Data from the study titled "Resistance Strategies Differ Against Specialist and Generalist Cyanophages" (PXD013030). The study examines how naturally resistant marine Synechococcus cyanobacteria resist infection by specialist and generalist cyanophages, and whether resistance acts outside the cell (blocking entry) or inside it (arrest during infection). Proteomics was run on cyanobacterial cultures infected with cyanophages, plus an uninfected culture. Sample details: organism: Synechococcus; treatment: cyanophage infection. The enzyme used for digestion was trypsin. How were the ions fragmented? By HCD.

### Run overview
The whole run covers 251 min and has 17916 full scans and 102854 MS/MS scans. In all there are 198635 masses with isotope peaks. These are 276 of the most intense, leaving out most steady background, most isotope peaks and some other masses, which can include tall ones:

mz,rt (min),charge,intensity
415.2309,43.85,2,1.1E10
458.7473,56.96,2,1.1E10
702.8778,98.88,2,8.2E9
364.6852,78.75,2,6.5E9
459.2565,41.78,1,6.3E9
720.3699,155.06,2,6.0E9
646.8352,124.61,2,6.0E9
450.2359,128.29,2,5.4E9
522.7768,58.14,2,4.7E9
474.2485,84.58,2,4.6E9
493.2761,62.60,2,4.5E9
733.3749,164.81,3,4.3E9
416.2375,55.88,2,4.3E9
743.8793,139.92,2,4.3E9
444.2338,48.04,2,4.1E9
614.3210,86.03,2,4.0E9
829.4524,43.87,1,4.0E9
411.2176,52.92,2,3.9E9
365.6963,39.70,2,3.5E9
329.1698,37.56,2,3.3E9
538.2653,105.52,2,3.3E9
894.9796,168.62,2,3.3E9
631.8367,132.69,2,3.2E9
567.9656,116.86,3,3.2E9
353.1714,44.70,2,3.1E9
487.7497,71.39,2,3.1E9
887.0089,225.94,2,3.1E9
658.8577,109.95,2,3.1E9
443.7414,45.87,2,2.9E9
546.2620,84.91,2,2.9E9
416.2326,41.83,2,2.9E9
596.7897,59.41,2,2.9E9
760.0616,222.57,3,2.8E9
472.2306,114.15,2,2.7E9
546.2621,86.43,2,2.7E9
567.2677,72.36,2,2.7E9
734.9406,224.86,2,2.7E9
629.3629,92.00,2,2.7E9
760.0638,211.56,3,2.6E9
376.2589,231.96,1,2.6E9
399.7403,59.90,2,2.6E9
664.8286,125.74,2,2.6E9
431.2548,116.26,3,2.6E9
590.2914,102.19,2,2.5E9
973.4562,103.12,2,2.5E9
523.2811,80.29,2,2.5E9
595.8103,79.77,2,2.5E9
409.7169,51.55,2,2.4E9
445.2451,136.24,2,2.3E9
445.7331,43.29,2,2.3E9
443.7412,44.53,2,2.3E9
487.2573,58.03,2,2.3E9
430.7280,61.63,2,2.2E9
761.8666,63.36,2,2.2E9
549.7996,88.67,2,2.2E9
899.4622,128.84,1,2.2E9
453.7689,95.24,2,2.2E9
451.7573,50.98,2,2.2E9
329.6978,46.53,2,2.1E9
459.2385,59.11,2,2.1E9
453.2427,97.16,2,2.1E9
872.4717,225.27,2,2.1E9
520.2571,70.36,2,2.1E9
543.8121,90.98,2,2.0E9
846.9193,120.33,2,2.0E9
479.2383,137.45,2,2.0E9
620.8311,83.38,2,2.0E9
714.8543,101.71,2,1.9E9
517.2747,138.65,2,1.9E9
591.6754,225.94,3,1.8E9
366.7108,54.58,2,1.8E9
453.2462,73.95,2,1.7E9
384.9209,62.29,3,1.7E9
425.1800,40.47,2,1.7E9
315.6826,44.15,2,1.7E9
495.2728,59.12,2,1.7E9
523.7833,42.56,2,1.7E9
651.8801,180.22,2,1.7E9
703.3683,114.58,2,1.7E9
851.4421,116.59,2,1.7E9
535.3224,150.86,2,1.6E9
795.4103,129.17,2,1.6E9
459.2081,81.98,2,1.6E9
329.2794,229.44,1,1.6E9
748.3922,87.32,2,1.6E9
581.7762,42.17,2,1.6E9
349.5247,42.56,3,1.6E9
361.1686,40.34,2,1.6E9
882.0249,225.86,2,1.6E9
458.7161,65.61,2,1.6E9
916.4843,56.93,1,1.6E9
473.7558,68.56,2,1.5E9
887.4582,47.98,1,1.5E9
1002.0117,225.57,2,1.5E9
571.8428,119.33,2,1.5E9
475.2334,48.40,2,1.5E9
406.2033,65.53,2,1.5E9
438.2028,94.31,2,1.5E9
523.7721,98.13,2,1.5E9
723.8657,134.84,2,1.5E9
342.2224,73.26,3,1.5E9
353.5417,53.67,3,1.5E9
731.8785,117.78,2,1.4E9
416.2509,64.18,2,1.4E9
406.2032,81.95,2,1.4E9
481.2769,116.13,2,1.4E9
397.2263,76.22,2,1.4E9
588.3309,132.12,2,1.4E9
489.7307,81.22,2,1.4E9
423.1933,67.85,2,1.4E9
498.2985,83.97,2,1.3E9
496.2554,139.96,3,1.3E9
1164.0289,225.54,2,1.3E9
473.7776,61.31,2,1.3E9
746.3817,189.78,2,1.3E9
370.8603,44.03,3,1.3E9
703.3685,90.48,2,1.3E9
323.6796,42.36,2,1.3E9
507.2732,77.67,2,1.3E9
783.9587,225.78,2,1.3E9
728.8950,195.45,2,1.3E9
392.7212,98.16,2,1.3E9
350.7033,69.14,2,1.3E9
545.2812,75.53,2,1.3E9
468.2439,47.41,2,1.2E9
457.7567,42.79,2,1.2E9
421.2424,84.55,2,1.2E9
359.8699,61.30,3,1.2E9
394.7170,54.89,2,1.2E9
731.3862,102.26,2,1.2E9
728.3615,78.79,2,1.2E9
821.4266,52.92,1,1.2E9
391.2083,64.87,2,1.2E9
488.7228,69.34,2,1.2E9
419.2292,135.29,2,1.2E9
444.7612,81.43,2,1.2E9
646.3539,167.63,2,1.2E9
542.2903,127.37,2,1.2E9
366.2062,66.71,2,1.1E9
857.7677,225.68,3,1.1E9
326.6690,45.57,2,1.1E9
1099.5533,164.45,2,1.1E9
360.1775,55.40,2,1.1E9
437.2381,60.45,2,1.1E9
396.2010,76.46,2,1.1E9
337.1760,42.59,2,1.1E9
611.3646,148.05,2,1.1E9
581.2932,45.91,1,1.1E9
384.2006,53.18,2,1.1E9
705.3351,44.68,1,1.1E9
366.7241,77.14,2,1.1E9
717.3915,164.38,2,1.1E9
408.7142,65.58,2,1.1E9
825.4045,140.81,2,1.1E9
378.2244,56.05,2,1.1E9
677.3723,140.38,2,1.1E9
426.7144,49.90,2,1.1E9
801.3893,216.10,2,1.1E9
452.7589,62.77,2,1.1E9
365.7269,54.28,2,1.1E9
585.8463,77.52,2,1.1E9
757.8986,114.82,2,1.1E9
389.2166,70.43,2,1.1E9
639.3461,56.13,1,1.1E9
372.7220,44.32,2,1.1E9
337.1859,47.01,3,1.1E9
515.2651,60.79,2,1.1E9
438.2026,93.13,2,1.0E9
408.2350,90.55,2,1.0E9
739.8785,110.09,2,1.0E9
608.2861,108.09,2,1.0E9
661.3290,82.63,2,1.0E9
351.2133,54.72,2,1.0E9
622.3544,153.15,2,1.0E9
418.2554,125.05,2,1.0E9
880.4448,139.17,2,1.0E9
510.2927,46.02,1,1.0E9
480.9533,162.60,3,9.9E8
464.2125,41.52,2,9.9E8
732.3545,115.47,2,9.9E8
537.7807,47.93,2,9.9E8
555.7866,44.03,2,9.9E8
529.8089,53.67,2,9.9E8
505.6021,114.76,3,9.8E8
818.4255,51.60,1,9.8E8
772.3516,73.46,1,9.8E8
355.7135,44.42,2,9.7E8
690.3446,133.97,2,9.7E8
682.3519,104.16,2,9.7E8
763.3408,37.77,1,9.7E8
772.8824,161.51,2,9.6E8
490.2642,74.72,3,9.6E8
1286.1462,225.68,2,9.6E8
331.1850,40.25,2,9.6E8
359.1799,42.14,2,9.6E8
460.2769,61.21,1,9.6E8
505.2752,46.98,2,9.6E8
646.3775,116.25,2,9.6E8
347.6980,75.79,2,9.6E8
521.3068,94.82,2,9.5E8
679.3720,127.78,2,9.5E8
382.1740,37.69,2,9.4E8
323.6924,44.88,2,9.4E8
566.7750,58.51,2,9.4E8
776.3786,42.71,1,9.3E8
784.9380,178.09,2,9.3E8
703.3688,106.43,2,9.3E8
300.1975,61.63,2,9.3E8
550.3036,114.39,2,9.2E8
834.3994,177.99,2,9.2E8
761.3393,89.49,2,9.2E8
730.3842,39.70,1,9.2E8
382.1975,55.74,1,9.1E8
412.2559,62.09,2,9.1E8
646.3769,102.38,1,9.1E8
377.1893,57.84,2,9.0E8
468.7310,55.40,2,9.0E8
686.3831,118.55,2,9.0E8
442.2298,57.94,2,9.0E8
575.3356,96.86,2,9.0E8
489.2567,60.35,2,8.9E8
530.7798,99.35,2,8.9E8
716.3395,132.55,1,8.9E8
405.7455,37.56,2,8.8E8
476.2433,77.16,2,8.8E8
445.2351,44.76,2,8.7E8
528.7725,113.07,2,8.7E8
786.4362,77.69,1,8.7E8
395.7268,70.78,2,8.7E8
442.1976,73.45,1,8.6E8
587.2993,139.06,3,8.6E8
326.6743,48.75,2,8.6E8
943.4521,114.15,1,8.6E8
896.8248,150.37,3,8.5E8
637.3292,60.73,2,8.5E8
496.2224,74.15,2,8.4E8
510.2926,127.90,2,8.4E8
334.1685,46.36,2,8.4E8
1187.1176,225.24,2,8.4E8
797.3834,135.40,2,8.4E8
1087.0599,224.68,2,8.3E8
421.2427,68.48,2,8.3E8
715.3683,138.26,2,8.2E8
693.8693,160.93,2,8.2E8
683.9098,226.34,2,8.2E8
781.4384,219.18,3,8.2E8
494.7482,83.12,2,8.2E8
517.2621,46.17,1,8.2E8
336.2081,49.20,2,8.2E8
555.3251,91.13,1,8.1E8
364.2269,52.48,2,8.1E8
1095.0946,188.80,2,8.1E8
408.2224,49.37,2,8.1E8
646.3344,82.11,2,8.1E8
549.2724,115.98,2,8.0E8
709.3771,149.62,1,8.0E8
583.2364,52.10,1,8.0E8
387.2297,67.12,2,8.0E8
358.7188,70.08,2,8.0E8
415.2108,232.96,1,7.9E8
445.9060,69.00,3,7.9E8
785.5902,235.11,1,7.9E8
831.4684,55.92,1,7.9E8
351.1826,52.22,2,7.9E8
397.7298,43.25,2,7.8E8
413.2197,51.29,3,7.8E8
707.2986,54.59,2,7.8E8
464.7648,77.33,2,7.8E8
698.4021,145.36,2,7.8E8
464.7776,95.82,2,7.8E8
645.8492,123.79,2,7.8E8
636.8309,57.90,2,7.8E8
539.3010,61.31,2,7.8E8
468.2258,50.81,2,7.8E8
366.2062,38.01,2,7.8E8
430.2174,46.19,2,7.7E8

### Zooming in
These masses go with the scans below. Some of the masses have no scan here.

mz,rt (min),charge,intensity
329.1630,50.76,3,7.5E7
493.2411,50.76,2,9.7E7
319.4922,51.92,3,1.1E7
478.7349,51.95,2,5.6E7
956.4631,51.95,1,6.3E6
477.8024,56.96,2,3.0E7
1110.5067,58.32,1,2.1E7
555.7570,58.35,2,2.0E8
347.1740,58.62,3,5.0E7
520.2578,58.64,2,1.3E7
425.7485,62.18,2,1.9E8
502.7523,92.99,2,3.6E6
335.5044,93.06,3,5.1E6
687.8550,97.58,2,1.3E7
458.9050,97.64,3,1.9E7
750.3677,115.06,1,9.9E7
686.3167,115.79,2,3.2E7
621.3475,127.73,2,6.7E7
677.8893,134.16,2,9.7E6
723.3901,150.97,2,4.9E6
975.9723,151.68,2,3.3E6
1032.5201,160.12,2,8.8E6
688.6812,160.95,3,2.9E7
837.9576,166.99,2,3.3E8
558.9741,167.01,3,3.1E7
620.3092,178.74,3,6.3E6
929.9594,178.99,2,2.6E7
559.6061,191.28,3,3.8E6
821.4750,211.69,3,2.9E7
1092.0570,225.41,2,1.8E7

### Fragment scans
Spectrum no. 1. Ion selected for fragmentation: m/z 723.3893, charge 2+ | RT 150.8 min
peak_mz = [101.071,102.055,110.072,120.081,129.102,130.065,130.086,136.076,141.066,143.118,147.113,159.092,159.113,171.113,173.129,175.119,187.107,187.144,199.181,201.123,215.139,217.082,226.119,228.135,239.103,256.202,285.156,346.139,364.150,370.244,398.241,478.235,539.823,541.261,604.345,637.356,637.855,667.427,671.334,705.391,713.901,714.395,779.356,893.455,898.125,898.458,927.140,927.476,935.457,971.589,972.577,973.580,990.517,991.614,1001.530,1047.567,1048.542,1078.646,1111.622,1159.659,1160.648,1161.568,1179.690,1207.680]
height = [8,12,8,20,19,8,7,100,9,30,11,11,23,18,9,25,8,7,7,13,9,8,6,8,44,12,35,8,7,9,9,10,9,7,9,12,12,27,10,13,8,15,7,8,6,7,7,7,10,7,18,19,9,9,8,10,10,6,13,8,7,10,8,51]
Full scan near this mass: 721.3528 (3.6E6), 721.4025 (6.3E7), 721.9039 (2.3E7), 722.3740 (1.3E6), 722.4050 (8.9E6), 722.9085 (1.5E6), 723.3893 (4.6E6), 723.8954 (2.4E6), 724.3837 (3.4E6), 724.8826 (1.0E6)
Proposed peptide: LGNLLRPLNSEYG, firm, 99%
Peak annotations: 102.055 is immonium E; 136.076 is immonium Y; 143.118 is a2; 171.113 is b2; 217.082 is int. SE; 228.135 is int. NL; 239.103 is y2; 285.156 is b3; 370.244 is a4; 398.241 is b4; 539.823 is b10(2+); 541.261 is int. PLNSE; 604.345 is b11(2+); 667.427 is b6; 779.356 is y7; 935.457 is y8; 991.614 is b9; 1048.542 is y9; 1078.646 is b10; 1179.690 is a11; 1207.680 is b11

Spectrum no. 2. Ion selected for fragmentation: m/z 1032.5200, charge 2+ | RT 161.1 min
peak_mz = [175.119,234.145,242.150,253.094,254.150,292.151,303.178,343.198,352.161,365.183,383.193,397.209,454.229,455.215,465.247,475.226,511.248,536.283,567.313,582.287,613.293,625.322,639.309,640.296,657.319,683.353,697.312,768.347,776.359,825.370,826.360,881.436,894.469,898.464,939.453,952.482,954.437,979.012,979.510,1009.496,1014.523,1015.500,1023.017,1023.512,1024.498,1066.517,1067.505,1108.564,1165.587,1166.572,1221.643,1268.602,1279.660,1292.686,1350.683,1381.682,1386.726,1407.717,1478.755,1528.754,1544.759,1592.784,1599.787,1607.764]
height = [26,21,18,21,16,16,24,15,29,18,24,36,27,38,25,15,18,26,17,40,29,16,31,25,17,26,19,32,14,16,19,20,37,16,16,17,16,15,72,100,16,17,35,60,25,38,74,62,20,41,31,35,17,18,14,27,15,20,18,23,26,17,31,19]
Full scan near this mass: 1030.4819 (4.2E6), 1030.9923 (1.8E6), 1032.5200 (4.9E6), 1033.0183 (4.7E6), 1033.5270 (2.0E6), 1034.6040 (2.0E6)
Proposed peptide: HDVIAFLTNVNEHVGDAGR, firm, 99%
Peak annotations: 175.119 is y1; 253.094 is b2; 303.178 is y3; 352.161 is b3; 465.247 is b4; 475.226 is y5; 536.283 is b5; 683.353 is b6; 881.436 is b16(2+); 954.437 is y9; 1023.512 is p-H2O(2+); 1268.602 is y12; 1381.682 is y13; 1528.754 is y14; 1599.787 is y15

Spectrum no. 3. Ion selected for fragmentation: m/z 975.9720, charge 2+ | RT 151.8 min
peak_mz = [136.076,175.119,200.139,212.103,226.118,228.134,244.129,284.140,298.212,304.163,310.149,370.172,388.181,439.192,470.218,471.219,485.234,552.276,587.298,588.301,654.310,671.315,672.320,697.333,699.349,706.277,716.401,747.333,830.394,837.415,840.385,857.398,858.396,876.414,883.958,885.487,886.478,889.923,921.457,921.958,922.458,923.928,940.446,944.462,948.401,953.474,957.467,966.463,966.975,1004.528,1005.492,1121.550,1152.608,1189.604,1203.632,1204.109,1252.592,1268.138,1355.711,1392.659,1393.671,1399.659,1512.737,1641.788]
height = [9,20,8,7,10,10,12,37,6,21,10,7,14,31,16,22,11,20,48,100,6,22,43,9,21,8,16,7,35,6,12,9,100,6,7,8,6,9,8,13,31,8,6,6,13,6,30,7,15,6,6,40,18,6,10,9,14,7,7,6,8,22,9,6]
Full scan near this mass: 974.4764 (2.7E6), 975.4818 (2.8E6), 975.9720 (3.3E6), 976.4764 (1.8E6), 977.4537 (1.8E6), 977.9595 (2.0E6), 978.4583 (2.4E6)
Proposed peptide: no reliable match

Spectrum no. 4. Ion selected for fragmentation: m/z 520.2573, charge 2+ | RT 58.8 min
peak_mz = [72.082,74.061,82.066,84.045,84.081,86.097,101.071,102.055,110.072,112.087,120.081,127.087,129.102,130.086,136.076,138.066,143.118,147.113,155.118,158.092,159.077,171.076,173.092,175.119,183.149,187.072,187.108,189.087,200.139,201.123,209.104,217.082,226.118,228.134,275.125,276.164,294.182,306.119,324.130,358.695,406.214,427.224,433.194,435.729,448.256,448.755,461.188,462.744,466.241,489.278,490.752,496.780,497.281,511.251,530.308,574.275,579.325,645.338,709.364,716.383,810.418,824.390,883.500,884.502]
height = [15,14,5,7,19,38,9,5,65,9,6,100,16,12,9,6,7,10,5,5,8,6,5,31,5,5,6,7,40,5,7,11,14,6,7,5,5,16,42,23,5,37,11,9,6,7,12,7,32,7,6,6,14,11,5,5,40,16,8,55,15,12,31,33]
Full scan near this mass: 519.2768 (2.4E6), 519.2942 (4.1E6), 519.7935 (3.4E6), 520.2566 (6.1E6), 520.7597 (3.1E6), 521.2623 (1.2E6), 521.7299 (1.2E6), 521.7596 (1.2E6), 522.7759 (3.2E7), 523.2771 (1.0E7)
Proposed peptide: DAHHLGFSR, firm, 99%
Peak annotations: 86.097 is immonium L/I; 110.072 is immonium H; 112.087 is immonium R-NH3; 120.081 is immonium F; 158.092 is y1-NH3; 159.077 is a2; 175.119 is y1; 187.072 is b2; 209.104 is int. AH; 275.125 is int. HH; 306.119 is b3-H2O; 324.130 is b3; 358.695 is y6(2+); 427.224 is y7(2+); 433.194 is a4; 461.188 is b4; 462.744 is y8(2+); 466.241 is y4; 511.251 is p-H2O(2+); 574.275 is b5; 579.325 is y5; 716.383 is y6

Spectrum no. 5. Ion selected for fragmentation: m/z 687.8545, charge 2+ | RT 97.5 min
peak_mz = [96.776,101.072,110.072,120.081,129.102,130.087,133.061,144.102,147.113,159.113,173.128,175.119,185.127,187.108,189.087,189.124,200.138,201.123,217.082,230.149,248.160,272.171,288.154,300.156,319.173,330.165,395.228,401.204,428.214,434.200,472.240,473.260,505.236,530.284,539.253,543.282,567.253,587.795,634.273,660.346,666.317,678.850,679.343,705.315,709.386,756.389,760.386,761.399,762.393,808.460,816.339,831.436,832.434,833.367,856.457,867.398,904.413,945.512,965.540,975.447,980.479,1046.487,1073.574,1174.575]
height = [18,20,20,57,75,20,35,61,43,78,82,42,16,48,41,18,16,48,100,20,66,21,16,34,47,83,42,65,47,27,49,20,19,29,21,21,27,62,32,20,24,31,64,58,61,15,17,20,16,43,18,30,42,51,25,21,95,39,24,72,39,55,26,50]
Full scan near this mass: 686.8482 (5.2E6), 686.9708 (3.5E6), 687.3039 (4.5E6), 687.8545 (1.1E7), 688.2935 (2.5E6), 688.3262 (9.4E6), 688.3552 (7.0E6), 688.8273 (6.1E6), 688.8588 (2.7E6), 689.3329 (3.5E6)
Proposed peptide: TVDNHVSNIFTK, firm, 99%
Peak annotations: 110.072 is immonium H; 120.081 is immonium F; 129.102 is y1-H2O; 130.087 is y1-NH3; 147.113 is y1; 173.128 is a2; 201.123 is b2; 230.149 is y2-H2O; 248.160 is y2; 288.154 is a3; 395.228 is y3; 434.200 is b8(2+); 473.260 is y8(2+); 530.284 is y9(2+); 539.253 is a5; 567.253 is b5; 587.795 is y10(2+); 666.317 is b6; 678.850 is p-H2O(2+); 679.343 is p-NH3(2+); 709.386 is y6; 808.460 is y7; 867.398 is b8; 945.512 is y8; 980.479 is b9; 1174.575 is y10

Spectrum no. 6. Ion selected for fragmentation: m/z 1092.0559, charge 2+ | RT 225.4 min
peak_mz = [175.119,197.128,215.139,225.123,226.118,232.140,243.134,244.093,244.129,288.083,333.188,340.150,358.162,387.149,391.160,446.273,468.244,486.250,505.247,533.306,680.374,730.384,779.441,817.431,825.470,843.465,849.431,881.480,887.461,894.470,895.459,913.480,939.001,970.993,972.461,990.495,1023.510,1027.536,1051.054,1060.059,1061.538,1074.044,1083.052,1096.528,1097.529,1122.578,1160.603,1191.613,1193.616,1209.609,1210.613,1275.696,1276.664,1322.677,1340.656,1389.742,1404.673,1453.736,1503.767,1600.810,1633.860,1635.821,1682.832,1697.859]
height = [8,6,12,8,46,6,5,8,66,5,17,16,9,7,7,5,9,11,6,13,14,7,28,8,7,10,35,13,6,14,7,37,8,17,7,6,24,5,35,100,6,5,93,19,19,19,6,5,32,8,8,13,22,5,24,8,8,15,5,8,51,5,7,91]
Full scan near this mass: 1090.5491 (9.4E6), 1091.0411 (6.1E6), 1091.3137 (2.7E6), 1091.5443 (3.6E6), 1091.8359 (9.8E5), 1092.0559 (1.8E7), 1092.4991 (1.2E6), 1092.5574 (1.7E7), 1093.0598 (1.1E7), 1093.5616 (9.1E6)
Proposed peptide: EIDKPFLM[+15.9949]AVEDVFSITGR, firm, 99%
Peak annotations: 175.119 is y1; 215.139 is a2; 225.123 is b2-H2O; 232.140 is y2; 243.134 is b2; 244.129 is int. DK; 333.188 is y3; 340.150 is b3-H2O; 358.162 is b3; 446.273 is y4; 468.244 is b4-H2O; 505.247 is int. PFLM[+15.9949]; 533.306 is y5; 680.374 is y6; 730.384 is b6; 779.441 is y7; 817.431 is y15-CH4SO(2+); 843.465 is b7; 849.431 is y15(2+); 881.480 is y16-CH4SO(2+); 894.470 is y8; 913.480 is y16(2+); 939.001 is y17-CH4SO(2+); 970.993 is y17(2+); 990.495 is b8; 1023.510 is y9; 1027.536 is y18(2+); 1060.059 is p-CH4SO(2+); 1061.538 is b9; 1083.052 is p-H2O(2+); 1122.578 is y10; 1160.603 is b10; 1193.616 is y11; 1340.656 is y12; 1389.742 is y13-CH4SO; 1404.673 is b12; 1453.736 is y13; 1600.810 is y14; 1633.860 is y15-CH4SO; 1697.859 is y15

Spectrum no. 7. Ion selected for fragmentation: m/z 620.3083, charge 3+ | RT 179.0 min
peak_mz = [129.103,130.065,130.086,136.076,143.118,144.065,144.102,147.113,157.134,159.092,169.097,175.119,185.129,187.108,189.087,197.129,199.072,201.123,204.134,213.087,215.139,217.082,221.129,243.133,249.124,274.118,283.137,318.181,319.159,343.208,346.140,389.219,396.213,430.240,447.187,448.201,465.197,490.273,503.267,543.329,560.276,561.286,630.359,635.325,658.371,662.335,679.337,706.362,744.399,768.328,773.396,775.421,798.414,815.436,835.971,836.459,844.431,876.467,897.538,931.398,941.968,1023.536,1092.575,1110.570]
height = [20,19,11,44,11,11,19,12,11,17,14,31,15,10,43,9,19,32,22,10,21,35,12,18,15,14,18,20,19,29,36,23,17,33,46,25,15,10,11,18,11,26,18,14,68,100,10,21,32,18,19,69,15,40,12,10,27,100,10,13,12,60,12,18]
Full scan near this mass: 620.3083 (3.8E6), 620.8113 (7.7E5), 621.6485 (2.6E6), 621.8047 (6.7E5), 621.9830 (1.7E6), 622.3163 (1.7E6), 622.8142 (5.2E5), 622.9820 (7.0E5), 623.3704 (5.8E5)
Proposed peptide: WSPDPGQYIANSLSPAR, firm, 99%
Peak annotations: 136.076 is immonium Y; 159.092 is immonium W; 175.119 is y1; 274.118 is b2; 343.208 is y3; 430.240 is y4; 543.329 is y5; 630.359 is y6; 744.399 is y7; 768.328 is b7; 798.414 is y8-NH3; 815.436 is y8; 931.398 is b8

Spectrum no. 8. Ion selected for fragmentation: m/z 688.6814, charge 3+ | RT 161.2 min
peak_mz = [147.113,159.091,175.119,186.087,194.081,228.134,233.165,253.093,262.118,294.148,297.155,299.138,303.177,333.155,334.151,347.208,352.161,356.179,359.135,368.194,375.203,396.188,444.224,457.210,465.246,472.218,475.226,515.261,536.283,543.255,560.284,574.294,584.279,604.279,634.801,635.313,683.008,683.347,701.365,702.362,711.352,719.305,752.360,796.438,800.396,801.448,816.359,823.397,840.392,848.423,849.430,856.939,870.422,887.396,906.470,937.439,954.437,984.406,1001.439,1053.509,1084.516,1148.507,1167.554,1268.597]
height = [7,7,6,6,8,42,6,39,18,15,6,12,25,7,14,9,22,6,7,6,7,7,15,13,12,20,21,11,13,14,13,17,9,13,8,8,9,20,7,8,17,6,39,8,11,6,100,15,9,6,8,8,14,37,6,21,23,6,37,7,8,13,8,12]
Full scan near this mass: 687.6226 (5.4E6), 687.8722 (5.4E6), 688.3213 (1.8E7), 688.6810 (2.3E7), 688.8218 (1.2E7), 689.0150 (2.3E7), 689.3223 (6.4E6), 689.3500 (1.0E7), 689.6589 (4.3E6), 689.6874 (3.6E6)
Same neutral mass as scan 2, in a different charge state and at about the same time. Recurring here: scan 2's b4, b5, b6, y1, y3, y5, y9 and y12.
Proposed peptide: HDVIAFLTNVNEHVGDAGR, firm, 99%
Peak annotations: 175.119 is y1; 253.093 is b2; 303.177 is y3; 334.151 is b3-H2O; 352.161 is b3; 356.179 is y7(2+); 457.210 is y5-H2O; 465.246 is b4; 475.226 is y5; 536.283 is b5; 574.294 is y6; 584.279 is y11(2+); 634.801 is y12(2+); 683.008 is p-NH3(3+); 683.347 is b6; 711.352 is y7; 796.438 is b7; 800.396 is y15(2+); 840.392 is y8; 848.423 is y16-NH3(2+); 856.939 is y16(2+); 906.470 is y17(2+); 954.437 is y9; 1053.509 is y10; 1167.554 is y11; 1268.597 is y12
Probably co-isolated: GGLFNAPDFYM[+15.9949]K [z=2] - 147.113 is y1; 228.134 is b3; 294.148 is y2; 375.203 is b4; 560.284 is b6; 604.279 is y4; 719.305 is y5; 816.359 is y6; 887.396 is y7; 1001.439 is y8; 1148.507 is y9

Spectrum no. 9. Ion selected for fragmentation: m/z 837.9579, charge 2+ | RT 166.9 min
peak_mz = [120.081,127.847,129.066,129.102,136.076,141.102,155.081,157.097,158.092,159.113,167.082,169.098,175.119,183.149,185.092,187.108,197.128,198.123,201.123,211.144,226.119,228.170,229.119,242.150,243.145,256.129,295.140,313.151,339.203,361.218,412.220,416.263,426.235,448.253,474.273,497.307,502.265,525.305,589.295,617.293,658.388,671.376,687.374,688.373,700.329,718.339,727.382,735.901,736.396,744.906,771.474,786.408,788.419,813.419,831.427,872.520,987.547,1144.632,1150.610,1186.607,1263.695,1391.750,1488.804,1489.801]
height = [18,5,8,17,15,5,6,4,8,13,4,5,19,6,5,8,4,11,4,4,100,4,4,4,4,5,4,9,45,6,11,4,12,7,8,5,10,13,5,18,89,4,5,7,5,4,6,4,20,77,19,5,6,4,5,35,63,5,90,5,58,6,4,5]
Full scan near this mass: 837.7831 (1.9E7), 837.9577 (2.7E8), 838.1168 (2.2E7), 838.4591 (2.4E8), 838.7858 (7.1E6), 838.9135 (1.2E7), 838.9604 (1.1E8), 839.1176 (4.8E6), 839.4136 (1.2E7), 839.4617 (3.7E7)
Proposed peptide: no reliable match

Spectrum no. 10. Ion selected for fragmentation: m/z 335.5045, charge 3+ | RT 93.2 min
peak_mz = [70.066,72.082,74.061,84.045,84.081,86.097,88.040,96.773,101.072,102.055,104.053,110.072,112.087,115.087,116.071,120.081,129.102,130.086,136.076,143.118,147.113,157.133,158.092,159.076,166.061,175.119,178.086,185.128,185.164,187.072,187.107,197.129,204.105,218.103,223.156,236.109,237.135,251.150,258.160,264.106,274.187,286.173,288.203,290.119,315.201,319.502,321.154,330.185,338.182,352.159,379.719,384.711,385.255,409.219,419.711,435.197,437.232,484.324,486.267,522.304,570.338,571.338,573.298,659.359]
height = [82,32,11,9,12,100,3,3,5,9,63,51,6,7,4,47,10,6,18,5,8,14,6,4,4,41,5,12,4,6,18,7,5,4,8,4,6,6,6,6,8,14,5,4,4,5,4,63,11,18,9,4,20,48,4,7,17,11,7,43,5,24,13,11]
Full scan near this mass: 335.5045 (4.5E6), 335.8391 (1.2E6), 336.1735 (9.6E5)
Proposed peptide: MDVHIAYR, firm, 99%
Peak annotations: 72.082 is immonium V; 86.097 is immonium L/I; 88.040 is immonium D; 104.053 is immonium M; 110.072 is immonium H; 112.087 is immonium R-NH3; 136.076 is immonium Y; 157.133 is int. IA-CO; 158.092 is y1-NH3; 175.119 is y1; 185.128 is int. IA; 223.156 is int. HI-CO; 237.135 is int. VH; 251.150 is int. HI; 321.154 is y2-NH3; 330.185 is y5(2+); 338.182 is y2; 352.159 is int. DVH; 379.719 is y6(2+); 409.219 is y3; 437.232 is y7(2+); 522.304 is y4; 659.359 is y5

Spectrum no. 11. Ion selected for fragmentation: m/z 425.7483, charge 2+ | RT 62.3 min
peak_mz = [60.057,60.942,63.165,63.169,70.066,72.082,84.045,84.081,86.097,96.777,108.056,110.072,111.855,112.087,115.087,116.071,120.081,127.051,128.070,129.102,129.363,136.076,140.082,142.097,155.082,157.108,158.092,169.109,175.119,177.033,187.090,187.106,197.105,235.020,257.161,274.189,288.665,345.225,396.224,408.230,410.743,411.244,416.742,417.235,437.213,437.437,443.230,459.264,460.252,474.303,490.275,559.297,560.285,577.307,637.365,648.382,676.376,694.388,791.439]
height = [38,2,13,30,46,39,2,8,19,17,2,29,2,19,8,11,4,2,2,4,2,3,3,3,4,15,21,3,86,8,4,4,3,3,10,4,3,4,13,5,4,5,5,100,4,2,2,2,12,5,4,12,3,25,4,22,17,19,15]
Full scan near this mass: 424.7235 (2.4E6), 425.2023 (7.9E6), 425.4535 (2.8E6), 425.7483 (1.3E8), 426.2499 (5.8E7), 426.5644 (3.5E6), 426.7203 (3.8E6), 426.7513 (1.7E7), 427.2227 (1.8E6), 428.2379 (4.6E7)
Proposed peptide: RGYLSVR, firm, 99%
Peak annotations: 72.082 is immonium V; 86.097 is immonium L/I; 112.087 is immonium R-NH3; 136.076 is immonium Y; 157.108 is y1-H2O; 158.092 is y1-NH3; 175.119 is y1; 187.106 is int. SV; 197.105 is b2-NH3; 257.161 is y2-NH3; 274.189 is y2; 416.742 is p-H2O(2+); 417.235 is p-NH3(2+); 474.303 is y4; 490.275 is b4; 559.297 is b5-H2O; 560.285 is b5-NH3; 577.307 is b5; 637.365 is y5; 648.382 is a6; 676.376 is b6; 694.388 is y6

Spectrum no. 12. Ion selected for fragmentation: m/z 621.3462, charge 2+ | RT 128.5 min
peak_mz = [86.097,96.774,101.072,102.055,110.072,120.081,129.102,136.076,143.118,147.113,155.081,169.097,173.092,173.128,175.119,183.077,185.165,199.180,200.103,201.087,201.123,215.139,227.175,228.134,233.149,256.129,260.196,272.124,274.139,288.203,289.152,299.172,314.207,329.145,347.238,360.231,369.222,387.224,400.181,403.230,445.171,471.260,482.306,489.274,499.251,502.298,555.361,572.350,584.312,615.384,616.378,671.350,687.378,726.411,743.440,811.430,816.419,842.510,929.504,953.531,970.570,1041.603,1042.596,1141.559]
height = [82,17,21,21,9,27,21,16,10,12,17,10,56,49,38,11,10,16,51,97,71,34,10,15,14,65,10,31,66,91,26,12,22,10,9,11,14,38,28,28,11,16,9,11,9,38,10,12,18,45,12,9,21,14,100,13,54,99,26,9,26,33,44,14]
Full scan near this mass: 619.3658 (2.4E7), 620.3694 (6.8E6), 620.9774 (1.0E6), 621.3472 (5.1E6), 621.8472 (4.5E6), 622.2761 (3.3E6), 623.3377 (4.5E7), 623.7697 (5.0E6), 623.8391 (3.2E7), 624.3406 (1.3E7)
Proposed peptide: AEAQVQLVDLR, firm, 99%
Peak annotations: 86.097 is immonium L/I; 101.072 is immonium Q; 102.055 is immonium E; 173.092 is a2; 175.119 is y1; 183.077 is b2-H2O; 200.103 is int. AQ; 201.087 is b2; 228.134 is int. QV; 272.124 is b3; 288.203 is y2; 299.172 is int. AQV; 329.145 is int. EAQ; 400.181 is b4; 403.230 is y3; 471.260 is a5; 499.251 is b5; 502.298 is y4; 615.384 is y5; 726.411 is y6-NH3; 743.440 is y6; 842.510 is y7; 970.570 is y8; 1041.603 is y9

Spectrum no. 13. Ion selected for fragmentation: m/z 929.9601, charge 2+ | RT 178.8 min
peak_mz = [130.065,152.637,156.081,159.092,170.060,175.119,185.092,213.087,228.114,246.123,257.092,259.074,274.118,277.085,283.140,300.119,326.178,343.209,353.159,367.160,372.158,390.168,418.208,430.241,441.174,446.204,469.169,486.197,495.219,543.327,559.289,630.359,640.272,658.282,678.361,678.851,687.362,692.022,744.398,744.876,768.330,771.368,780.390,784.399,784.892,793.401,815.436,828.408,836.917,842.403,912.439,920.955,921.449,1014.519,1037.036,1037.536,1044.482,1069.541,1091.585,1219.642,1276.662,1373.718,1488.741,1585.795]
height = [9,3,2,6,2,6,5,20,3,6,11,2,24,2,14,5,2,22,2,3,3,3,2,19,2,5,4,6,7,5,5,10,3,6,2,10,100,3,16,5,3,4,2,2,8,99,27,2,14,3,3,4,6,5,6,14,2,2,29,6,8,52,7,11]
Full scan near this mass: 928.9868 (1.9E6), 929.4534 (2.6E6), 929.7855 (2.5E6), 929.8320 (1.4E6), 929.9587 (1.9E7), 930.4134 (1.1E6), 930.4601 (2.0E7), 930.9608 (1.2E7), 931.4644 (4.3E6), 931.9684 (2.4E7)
Same neutral mass as scan 7, in a different charge state and at about the same time. Recurring here: scan 7's b7, y1, y3, y4, y5, y6, y7 and y8.
Proposed peptide: WSPDPGQYIANSLSPAR, firm, 99%
Peak annotations: 159.092 is immonium W; 175.119 is y1; 185.092 is int. SP; 213.087 is int. PD; 246.123 is a2; 274.118 is b2; 283.140 is int. PGQ; 300.119 is int. SPD; 343.209 is y3; 353.159 is b3-H2O; 367.160 is int. PDPG; 430.241 is y4; 446.204 is int. PGQY; 486.197 is b4; 495.219 is int. PDPGQ; 543.327 is y5; 559.289 is int. PGQYI; 630.359 is y6; 640.272 is b6; 658.282 is int. PDPGQY; 678.361 is y13-H2O(2+); 678.851 is y13-NH3(2+); 687.362 is y13(2+); 744.398 is y7; 744.876 is y14(2+); 768.330 is b7; 784.399 is y15-H2O(2+); 784.892 is y15-NH3(2+); 793.401 is y15(2+); 815.436 is y8; 828.408 is y16-NH3(2+); 836.917 is y16(2+); 920.955 is p-H2O(2+); 921.449 is p-NH3(2+); 1044.482 is b9; 1091.585 is y10; 1219.642 is y11; 1276.662 is y12; 1373.718 is y13; 1488.741 is y14; 1585.795 is y15

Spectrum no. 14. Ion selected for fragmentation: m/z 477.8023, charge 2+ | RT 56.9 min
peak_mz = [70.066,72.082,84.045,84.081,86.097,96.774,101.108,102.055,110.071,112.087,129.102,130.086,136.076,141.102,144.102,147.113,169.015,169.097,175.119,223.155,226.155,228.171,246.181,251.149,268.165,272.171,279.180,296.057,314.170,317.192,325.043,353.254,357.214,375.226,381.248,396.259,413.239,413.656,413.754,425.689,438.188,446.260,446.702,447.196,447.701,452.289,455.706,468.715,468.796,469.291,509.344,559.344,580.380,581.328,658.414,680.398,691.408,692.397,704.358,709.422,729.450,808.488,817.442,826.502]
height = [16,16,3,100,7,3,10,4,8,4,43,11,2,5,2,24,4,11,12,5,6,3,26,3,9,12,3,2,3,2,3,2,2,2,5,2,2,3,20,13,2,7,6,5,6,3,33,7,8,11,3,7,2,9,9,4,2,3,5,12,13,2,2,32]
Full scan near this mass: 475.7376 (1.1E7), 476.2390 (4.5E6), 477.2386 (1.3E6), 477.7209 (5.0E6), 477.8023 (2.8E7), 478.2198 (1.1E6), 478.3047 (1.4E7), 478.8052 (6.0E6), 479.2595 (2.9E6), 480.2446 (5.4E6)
Proposed peptide: KPAVIAEVK, firm, 99%
Peak annotations: 70.066 is immonium P; 72.082 is immonium V; 84.045 is immonium E-H2O; 84.081 is immonium K-NH3; 86.097 is immonium L/I; 101.108 is a1; 102.055 is immonium E; 129.102 is y1-H2O; 130.086 is y1-NH3; 141.102 is int. PA-CO; 147.113 is y1; 169.097 is int. PA; 226.155 is b2; 228.171 is y2-H2O; 246.181 is y2; 268.165 is int. PAV; 279.180 is b3-H2O; 314.170 is int. IAE; 357.214 is y3-H2O; 375.226 is y3; 381.248 is int. PAVI; 396.259 is b4; 413.239 is int. VIAE; 413.754 is y8(2+); 446.260 is y4; 452.289 is int. PAVIA; 468.796 is p-H2O(2+); 469.291 is p-NH3(2+); 509.344 is b5; 559.344 is y5; 580.380 is b6; 581.328 is int. PAVIAE; 658.414 is y6; 691.408 is b7-H2O; 692.397 is b7-NH3; 709.422 is b7; 729.450 is y7; 808.488 is b8; 826.502 is y8

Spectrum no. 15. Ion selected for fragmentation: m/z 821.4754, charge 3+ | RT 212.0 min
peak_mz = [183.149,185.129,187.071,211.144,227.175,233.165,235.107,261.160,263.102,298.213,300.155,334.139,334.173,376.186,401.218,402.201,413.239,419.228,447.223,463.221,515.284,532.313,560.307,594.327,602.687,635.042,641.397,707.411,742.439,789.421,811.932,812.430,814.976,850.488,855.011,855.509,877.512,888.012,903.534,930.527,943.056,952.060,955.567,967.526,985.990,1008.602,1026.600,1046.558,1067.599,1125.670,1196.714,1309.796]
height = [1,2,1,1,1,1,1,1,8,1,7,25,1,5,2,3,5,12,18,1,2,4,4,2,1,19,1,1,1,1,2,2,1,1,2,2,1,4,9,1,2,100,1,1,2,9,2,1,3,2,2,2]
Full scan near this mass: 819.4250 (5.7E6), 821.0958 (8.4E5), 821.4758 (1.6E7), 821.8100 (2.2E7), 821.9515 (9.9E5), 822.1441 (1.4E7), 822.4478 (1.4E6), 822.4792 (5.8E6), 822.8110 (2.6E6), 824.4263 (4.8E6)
Proposed peptide: FDAILPPGTGAILAVAASRPAVVAGK, good, 90%
Peak annotations: 183.149 is int. LP-CO; 185.129 is int. AI; 187.071 is int. DA; 211.144 is int. LP; 227.175 is int. IL; 235.107 is a2; 263.102 is b2; 298.213 is int. AIL; 300.155 is int. DAI; 334.139 is b3; 413.239 is int. DAIL; 419.228 is a4; 447.223 is b4; 532.313 is a5; 560.307 is b5; 641.397 is y7; 855.011 is y19(2+); 855.509 is y19(2+) M+1; 903.534 is y20(2+); 943.056 is y21-H2O(2+); 952.060 is y21(2+); 955.567 is y10; 1008.602 is y22(2+); 1026.600 is y11; 1125.670 is y12; 1196.714 is y13; 1309.796 is y14

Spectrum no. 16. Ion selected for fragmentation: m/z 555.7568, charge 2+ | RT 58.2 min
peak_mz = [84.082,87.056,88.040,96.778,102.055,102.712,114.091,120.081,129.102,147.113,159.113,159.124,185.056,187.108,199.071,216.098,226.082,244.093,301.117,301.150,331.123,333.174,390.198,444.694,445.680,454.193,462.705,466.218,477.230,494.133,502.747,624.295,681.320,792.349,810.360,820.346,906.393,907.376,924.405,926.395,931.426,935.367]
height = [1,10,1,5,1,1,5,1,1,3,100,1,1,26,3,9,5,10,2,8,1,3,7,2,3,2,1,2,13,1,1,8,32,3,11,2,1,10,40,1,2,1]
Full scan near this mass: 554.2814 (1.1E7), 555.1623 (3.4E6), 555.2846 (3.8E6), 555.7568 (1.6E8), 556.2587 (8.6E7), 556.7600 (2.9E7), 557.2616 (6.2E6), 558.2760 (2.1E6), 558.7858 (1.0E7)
Proposed peptide: SVNEGFSGGEK, firm, 99%
Peak annotations: 84.082 is immonium K-NH3; 87.056 is immonium N; 102.055 is immonium E; 120.081 is immonium F; 129.102 is y1-H2O; 147.113 is y1; 159.113 is a2; 187.108 is b2; 216.098 is int. NE-CO; 226.082 is int. NE-H2O; 244.093 is int. NE; 301.150 is b3; 331.123 is int. SGGE; 333.174 is y3; 390.198 is y4; 454.193 is y9-NH3(2+); 462.705 is y9(2+); 477.230 is y5; 624.295 is y6; 681.320 is y7; 792.349 is y8-H2O; 810.360 is y8; 906.393 is y9-H2O; 907.376 is y9-NH3; 924.405 is y9

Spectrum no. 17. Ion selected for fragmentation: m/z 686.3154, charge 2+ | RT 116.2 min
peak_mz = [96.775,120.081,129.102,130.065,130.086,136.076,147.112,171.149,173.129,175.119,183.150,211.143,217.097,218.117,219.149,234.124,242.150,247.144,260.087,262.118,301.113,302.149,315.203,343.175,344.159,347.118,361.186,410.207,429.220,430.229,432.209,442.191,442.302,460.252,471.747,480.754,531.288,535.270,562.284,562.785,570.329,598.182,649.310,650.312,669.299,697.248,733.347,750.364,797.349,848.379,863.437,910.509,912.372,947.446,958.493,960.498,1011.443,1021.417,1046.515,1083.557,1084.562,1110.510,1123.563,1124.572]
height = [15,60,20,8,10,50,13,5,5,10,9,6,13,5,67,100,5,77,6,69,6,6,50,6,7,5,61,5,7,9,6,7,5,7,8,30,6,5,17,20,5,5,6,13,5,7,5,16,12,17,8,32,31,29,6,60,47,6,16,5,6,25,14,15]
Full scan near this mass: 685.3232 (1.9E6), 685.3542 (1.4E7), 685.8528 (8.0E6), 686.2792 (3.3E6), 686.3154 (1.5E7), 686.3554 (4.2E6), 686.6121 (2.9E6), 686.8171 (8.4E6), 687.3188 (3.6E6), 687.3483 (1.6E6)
Proposed peptide: NFVVDM[+15.9949]GFDPSK, firm, 99%
Peak annotations: 120.081 is immonium F; 129.102 is y1-H2O; 130.086 is y1-NH3; 147.112 is y1; 234.124 is a2; 262.118 is b2; 343.175 is b3-H2O; 344.159 is b3-NH3; 361.186 is b3; 460.252 is b4; 650.312 is y6; 733.347 is y7-CH4SO; 797.349 is y7; 848.379 is y8-CH4SO; 912.372 is y8; 947.446 is y9-CH4SO; 1011.443 is y9; 1046.515 is y10-CH4SO; 1110.510 is y10

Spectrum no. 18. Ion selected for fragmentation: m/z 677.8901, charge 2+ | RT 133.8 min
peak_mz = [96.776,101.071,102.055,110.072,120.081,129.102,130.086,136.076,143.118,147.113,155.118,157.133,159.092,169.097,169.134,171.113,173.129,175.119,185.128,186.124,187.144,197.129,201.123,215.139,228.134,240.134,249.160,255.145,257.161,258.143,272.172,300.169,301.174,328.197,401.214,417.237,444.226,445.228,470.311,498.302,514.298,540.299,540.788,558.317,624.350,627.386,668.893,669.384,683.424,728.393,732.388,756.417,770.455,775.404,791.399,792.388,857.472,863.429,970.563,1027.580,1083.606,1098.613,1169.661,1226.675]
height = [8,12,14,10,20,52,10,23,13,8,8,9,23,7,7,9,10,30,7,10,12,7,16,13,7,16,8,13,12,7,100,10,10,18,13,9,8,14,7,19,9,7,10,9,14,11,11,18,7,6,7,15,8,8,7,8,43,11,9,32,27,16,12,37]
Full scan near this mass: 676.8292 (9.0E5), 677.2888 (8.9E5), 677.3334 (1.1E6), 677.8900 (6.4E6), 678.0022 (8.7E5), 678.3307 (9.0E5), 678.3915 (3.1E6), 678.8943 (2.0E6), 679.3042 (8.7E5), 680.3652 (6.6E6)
Proposed peptide: KGAAGITELLEPR, firm, 99%
Peak annotations: 102.055 is immonium E; 143.118 is int. GI-CO; 169.097 is b2-NH3; 171.113 is int. GI; 175.119 is y1; 186.124 is b2; 187.144 is int. IT-CO; 197.129 is int. IT-H2O; 215.139 is int. IT; 240.134 is b3-NH3; 255.145 is y2-NH3; 257.161 is b3; 272.172 is y2; 328.197 is b4; 401.214 is y3; 470.311 is a6; 498.302 is b6; 514.298 is y4; 627.386 is y5; 728.393 is b8; 857.472 is y7; 970.563 is y8; 1027.580 is y9; 1083.606 is b11; 1098.613 is y10; 1169.661 is y11; 1226.675 is y12

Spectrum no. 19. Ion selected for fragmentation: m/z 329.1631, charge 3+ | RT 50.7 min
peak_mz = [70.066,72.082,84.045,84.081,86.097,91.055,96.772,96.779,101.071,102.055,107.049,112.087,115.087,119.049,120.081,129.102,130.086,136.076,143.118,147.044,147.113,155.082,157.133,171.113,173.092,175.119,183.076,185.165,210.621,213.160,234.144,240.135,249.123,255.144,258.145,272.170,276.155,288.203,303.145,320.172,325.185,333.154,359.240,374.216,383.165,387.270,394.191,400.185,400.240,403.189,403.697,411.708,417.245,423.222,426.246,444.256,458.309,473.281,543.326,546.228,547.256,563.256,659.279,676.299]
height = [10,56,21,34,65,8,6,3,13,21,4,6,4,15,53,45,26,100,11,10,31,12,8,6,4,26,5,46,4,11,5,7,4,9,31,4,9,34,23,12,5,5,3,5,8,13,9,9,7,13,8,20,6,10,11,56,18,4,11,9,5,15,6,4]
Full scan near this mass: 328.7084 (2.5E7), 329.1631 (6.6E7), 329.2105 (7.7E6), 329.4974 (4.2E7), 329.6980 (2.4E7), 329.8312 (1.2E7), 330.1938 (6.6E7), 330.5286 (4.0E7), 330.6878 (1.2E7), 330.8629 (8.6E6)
Proposed peptide: YRQDFEK, firm, 99%
Peak annotations: 84.045 is immonium E-H2O; 84.081 is immonium K-NH3; 101.071 is immonium Q; 102.055 is immonium E; 112.087 is immonium R-NH3; 120.081 is immonium F; 129.102 is y1-H2O; 130.086 is y1-NH3; 136.076 is immonium Y; 147.113 is y1; 258.145 is y2-H2O; 276.155 is y2; 303.145 is b2-NH3; 320.172 is b2; 411.708 is y6(2+); 423.222 is y3; 546.228 is b4-NH3; 563.256 is b4

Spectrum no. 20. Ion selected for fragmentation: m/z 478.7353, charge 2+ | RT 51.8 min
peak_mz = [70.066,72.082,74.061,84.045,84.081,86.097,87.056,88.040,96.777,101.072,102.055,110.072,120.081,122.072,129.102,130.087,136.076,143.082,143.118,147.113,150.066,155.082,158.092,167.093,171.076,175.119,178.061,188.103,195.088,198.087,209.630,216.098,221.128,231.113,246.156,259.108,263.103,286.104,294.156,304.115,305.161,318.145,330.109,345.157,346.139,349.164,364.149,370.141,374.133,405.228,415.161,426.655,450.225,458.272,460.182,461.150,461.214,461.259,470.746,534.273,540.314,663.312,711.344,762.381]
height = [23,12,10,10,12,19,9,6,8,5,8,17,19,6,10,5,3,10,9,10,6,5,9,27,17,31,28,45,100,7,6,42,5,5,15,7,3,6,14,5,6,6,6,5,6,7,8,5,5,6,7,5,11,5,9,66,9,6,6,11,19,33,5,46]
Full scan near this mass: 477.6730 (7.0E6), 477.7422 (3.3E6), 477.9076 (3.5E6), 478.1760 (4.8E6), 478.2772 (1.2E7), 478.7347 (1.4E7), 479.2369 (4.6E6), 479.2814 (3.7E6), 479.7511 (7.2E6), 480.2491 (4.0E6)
Proposed peptide: GHVEEMVR, firm, 99%
Peak annotations: 72.082 is immonium V; 84.045 is immonium E-H2O; 102.055 is immonium E; 110.072 is immonium H; 158.092 is y1-NH3; 167.093 is a2; 175.119 is y1; 195.088 is b2; 294.156 is b3; 405.228 is y3; 450.225 is y7(2+); 534.273 is y4; 663.312 is y5; 762.381 is y6

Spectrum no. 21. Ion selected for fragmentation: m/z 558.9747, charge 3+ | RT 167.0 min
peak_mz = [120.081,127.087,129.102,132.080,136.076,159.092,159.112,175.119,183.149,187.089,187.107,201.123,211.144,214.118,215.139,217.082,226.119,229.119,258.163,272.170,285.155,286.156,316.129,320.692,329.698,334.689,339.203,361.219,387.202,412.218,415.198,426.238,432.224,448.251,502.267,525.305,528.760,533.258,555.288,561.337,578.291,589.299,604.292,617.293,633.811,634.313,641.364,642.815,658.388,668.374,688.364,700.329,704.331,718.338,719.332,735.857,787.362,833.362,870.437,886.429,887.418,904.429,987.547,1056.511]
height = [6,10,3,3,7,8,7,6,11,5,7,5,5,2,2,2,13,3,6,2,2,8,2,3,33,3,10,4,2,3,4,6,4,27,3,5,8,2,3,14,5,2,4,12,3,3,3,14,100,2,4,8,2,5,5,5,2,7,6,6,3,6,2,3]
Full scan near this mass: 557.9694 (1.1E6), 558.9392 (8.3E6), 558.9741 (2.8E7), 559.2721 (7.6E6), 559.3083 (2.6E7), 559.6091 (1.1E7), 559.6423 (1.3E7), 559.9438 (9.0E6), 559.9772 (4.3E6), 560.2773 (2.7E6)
Proposed peptide: unknown

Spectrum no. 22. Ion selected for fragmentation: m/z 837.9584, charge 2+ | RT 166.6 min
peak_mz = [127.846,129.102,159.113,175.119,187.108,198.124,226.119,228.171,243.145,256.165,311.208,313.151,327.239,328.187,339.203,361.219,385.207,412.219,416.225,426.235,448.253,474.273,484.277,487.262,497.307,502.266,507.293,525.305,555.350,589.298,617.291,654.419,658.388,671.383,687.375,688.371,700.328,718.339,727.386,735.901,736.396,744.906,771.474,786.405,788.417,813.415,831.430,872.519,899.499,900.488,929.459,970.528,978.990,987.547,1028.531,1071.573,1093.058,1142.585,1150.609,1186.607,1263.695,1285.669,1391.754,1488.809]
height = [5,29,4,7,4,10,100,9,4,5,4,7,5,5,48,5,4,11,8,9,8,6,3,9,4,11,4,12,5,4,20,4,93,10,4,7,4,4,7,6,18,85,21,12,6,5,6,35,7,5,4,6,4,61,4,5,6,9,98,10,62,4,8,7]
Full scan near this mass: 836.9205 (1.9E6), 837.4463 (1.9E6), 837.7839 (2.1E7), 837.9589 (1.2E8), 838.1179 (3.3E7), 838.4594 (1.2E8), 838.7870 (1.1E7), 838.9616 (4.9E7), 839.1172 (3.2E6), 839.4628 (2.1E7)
Proposed peptide: unidentified

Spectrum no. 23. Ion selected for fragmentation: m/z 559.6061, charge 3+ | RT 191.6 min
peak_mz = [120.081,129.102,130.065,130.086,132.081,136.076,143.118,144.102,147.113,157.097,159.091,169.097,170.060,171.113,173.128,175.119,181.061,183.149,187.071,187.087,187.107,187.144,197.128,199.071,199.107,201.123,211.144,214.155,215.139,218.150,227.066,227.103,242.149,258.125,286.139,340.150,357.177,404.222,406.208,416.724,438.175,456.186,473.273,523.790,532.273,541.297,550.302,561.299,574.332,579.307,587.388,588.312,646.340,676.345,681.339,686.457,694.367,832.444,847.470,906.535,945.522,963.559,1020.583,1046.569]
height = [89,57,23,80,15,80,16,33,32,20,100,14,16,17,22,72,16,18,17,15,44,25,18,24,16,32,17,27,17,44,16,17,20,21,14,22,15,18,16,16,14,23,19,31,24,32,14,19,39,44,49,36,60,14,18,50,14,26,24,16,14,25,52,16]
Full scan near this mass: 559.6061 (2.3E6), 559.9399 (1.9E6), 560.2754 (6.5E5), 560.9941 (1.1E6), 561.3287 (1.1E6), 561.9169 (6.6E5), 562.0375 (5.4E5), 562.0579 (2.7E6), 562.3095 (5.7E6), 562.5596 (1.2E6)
Proposed peptide: EDAWETLK[+58.0055]GELEAK, fair, 75%
Peak annotations: 129.102 is y1-H2O; 130.086 is y1-NH3; 147.113 is y1; 159.091 is immonium W; 201.123 is y2-NH3; 218.150 is y2; 227.066 is b2-H2O; 416.724 is y7(2+); 473.273 is y8(2+); 523.790 is y9(2+); 579.307 is y10-H2O(2+); 588.312 is y10(2+); 646.340 is y6; 681.339 is y11(2+); 832.444 is y7; 945.522 is y8; 1046.569 is y9

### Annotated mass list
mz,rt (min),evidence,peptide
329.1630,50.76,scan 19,YRQDFEK
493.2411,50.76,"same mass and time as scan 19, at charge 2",YRQDFEK
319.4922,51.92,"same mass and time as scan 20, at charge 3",GHVEEMVR
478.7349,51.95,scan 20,GHVEEMVR
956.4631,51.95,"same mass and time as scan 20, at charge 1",GHVEEMVR
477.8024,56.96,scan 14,KPAVIAEVK
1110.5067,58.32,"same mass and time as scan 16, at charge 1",SVNEGFSGGEK
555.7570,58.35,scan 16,SVNEGFSGGEK
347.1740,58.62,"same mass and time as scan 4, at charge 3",DAHHLGFSR
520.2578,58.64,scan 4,DAHHLGFSR
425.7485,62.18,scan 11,RGYLSVR
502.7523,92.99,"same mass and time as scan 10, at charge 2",MDVHIAYR
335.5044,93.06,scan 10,MDVHIAYR
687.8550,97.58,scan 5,TVDNHVSNIFTK
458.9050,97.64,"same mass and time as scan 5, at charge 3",TVDNHVSNIFTK
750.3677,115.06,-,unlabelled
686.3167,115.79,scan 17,NFVVDM[+15.9949]GFDPSK
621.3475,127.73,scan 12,AEAQVQLVDLR
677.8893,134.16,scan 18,KGAAGITELLEPR
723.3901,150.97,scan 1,LGNLLRPLNSEYG
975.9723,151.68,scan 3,unlabelled
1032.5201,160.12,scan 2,HDVIAFLTNVNEHVGDAGR
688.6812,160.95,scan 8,HDVIAFLTNVNEHVGDAGR
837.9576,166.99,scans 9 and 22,unlabelled
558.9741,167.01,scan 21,unlabelled
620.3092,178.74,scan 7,WSPDPGQYIANSLSPAR
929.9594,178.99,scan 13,WSPDPGQYIANSLSPAR
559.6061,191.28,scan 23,EDAWETLK[+58.0055]GELEAK (uncertain)
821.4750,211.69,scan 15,FDAILPPGTGAILAVAASRPAVVAGK
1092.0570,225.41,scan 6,EIDKPFLM[+15.9949]AVEDVFSITGR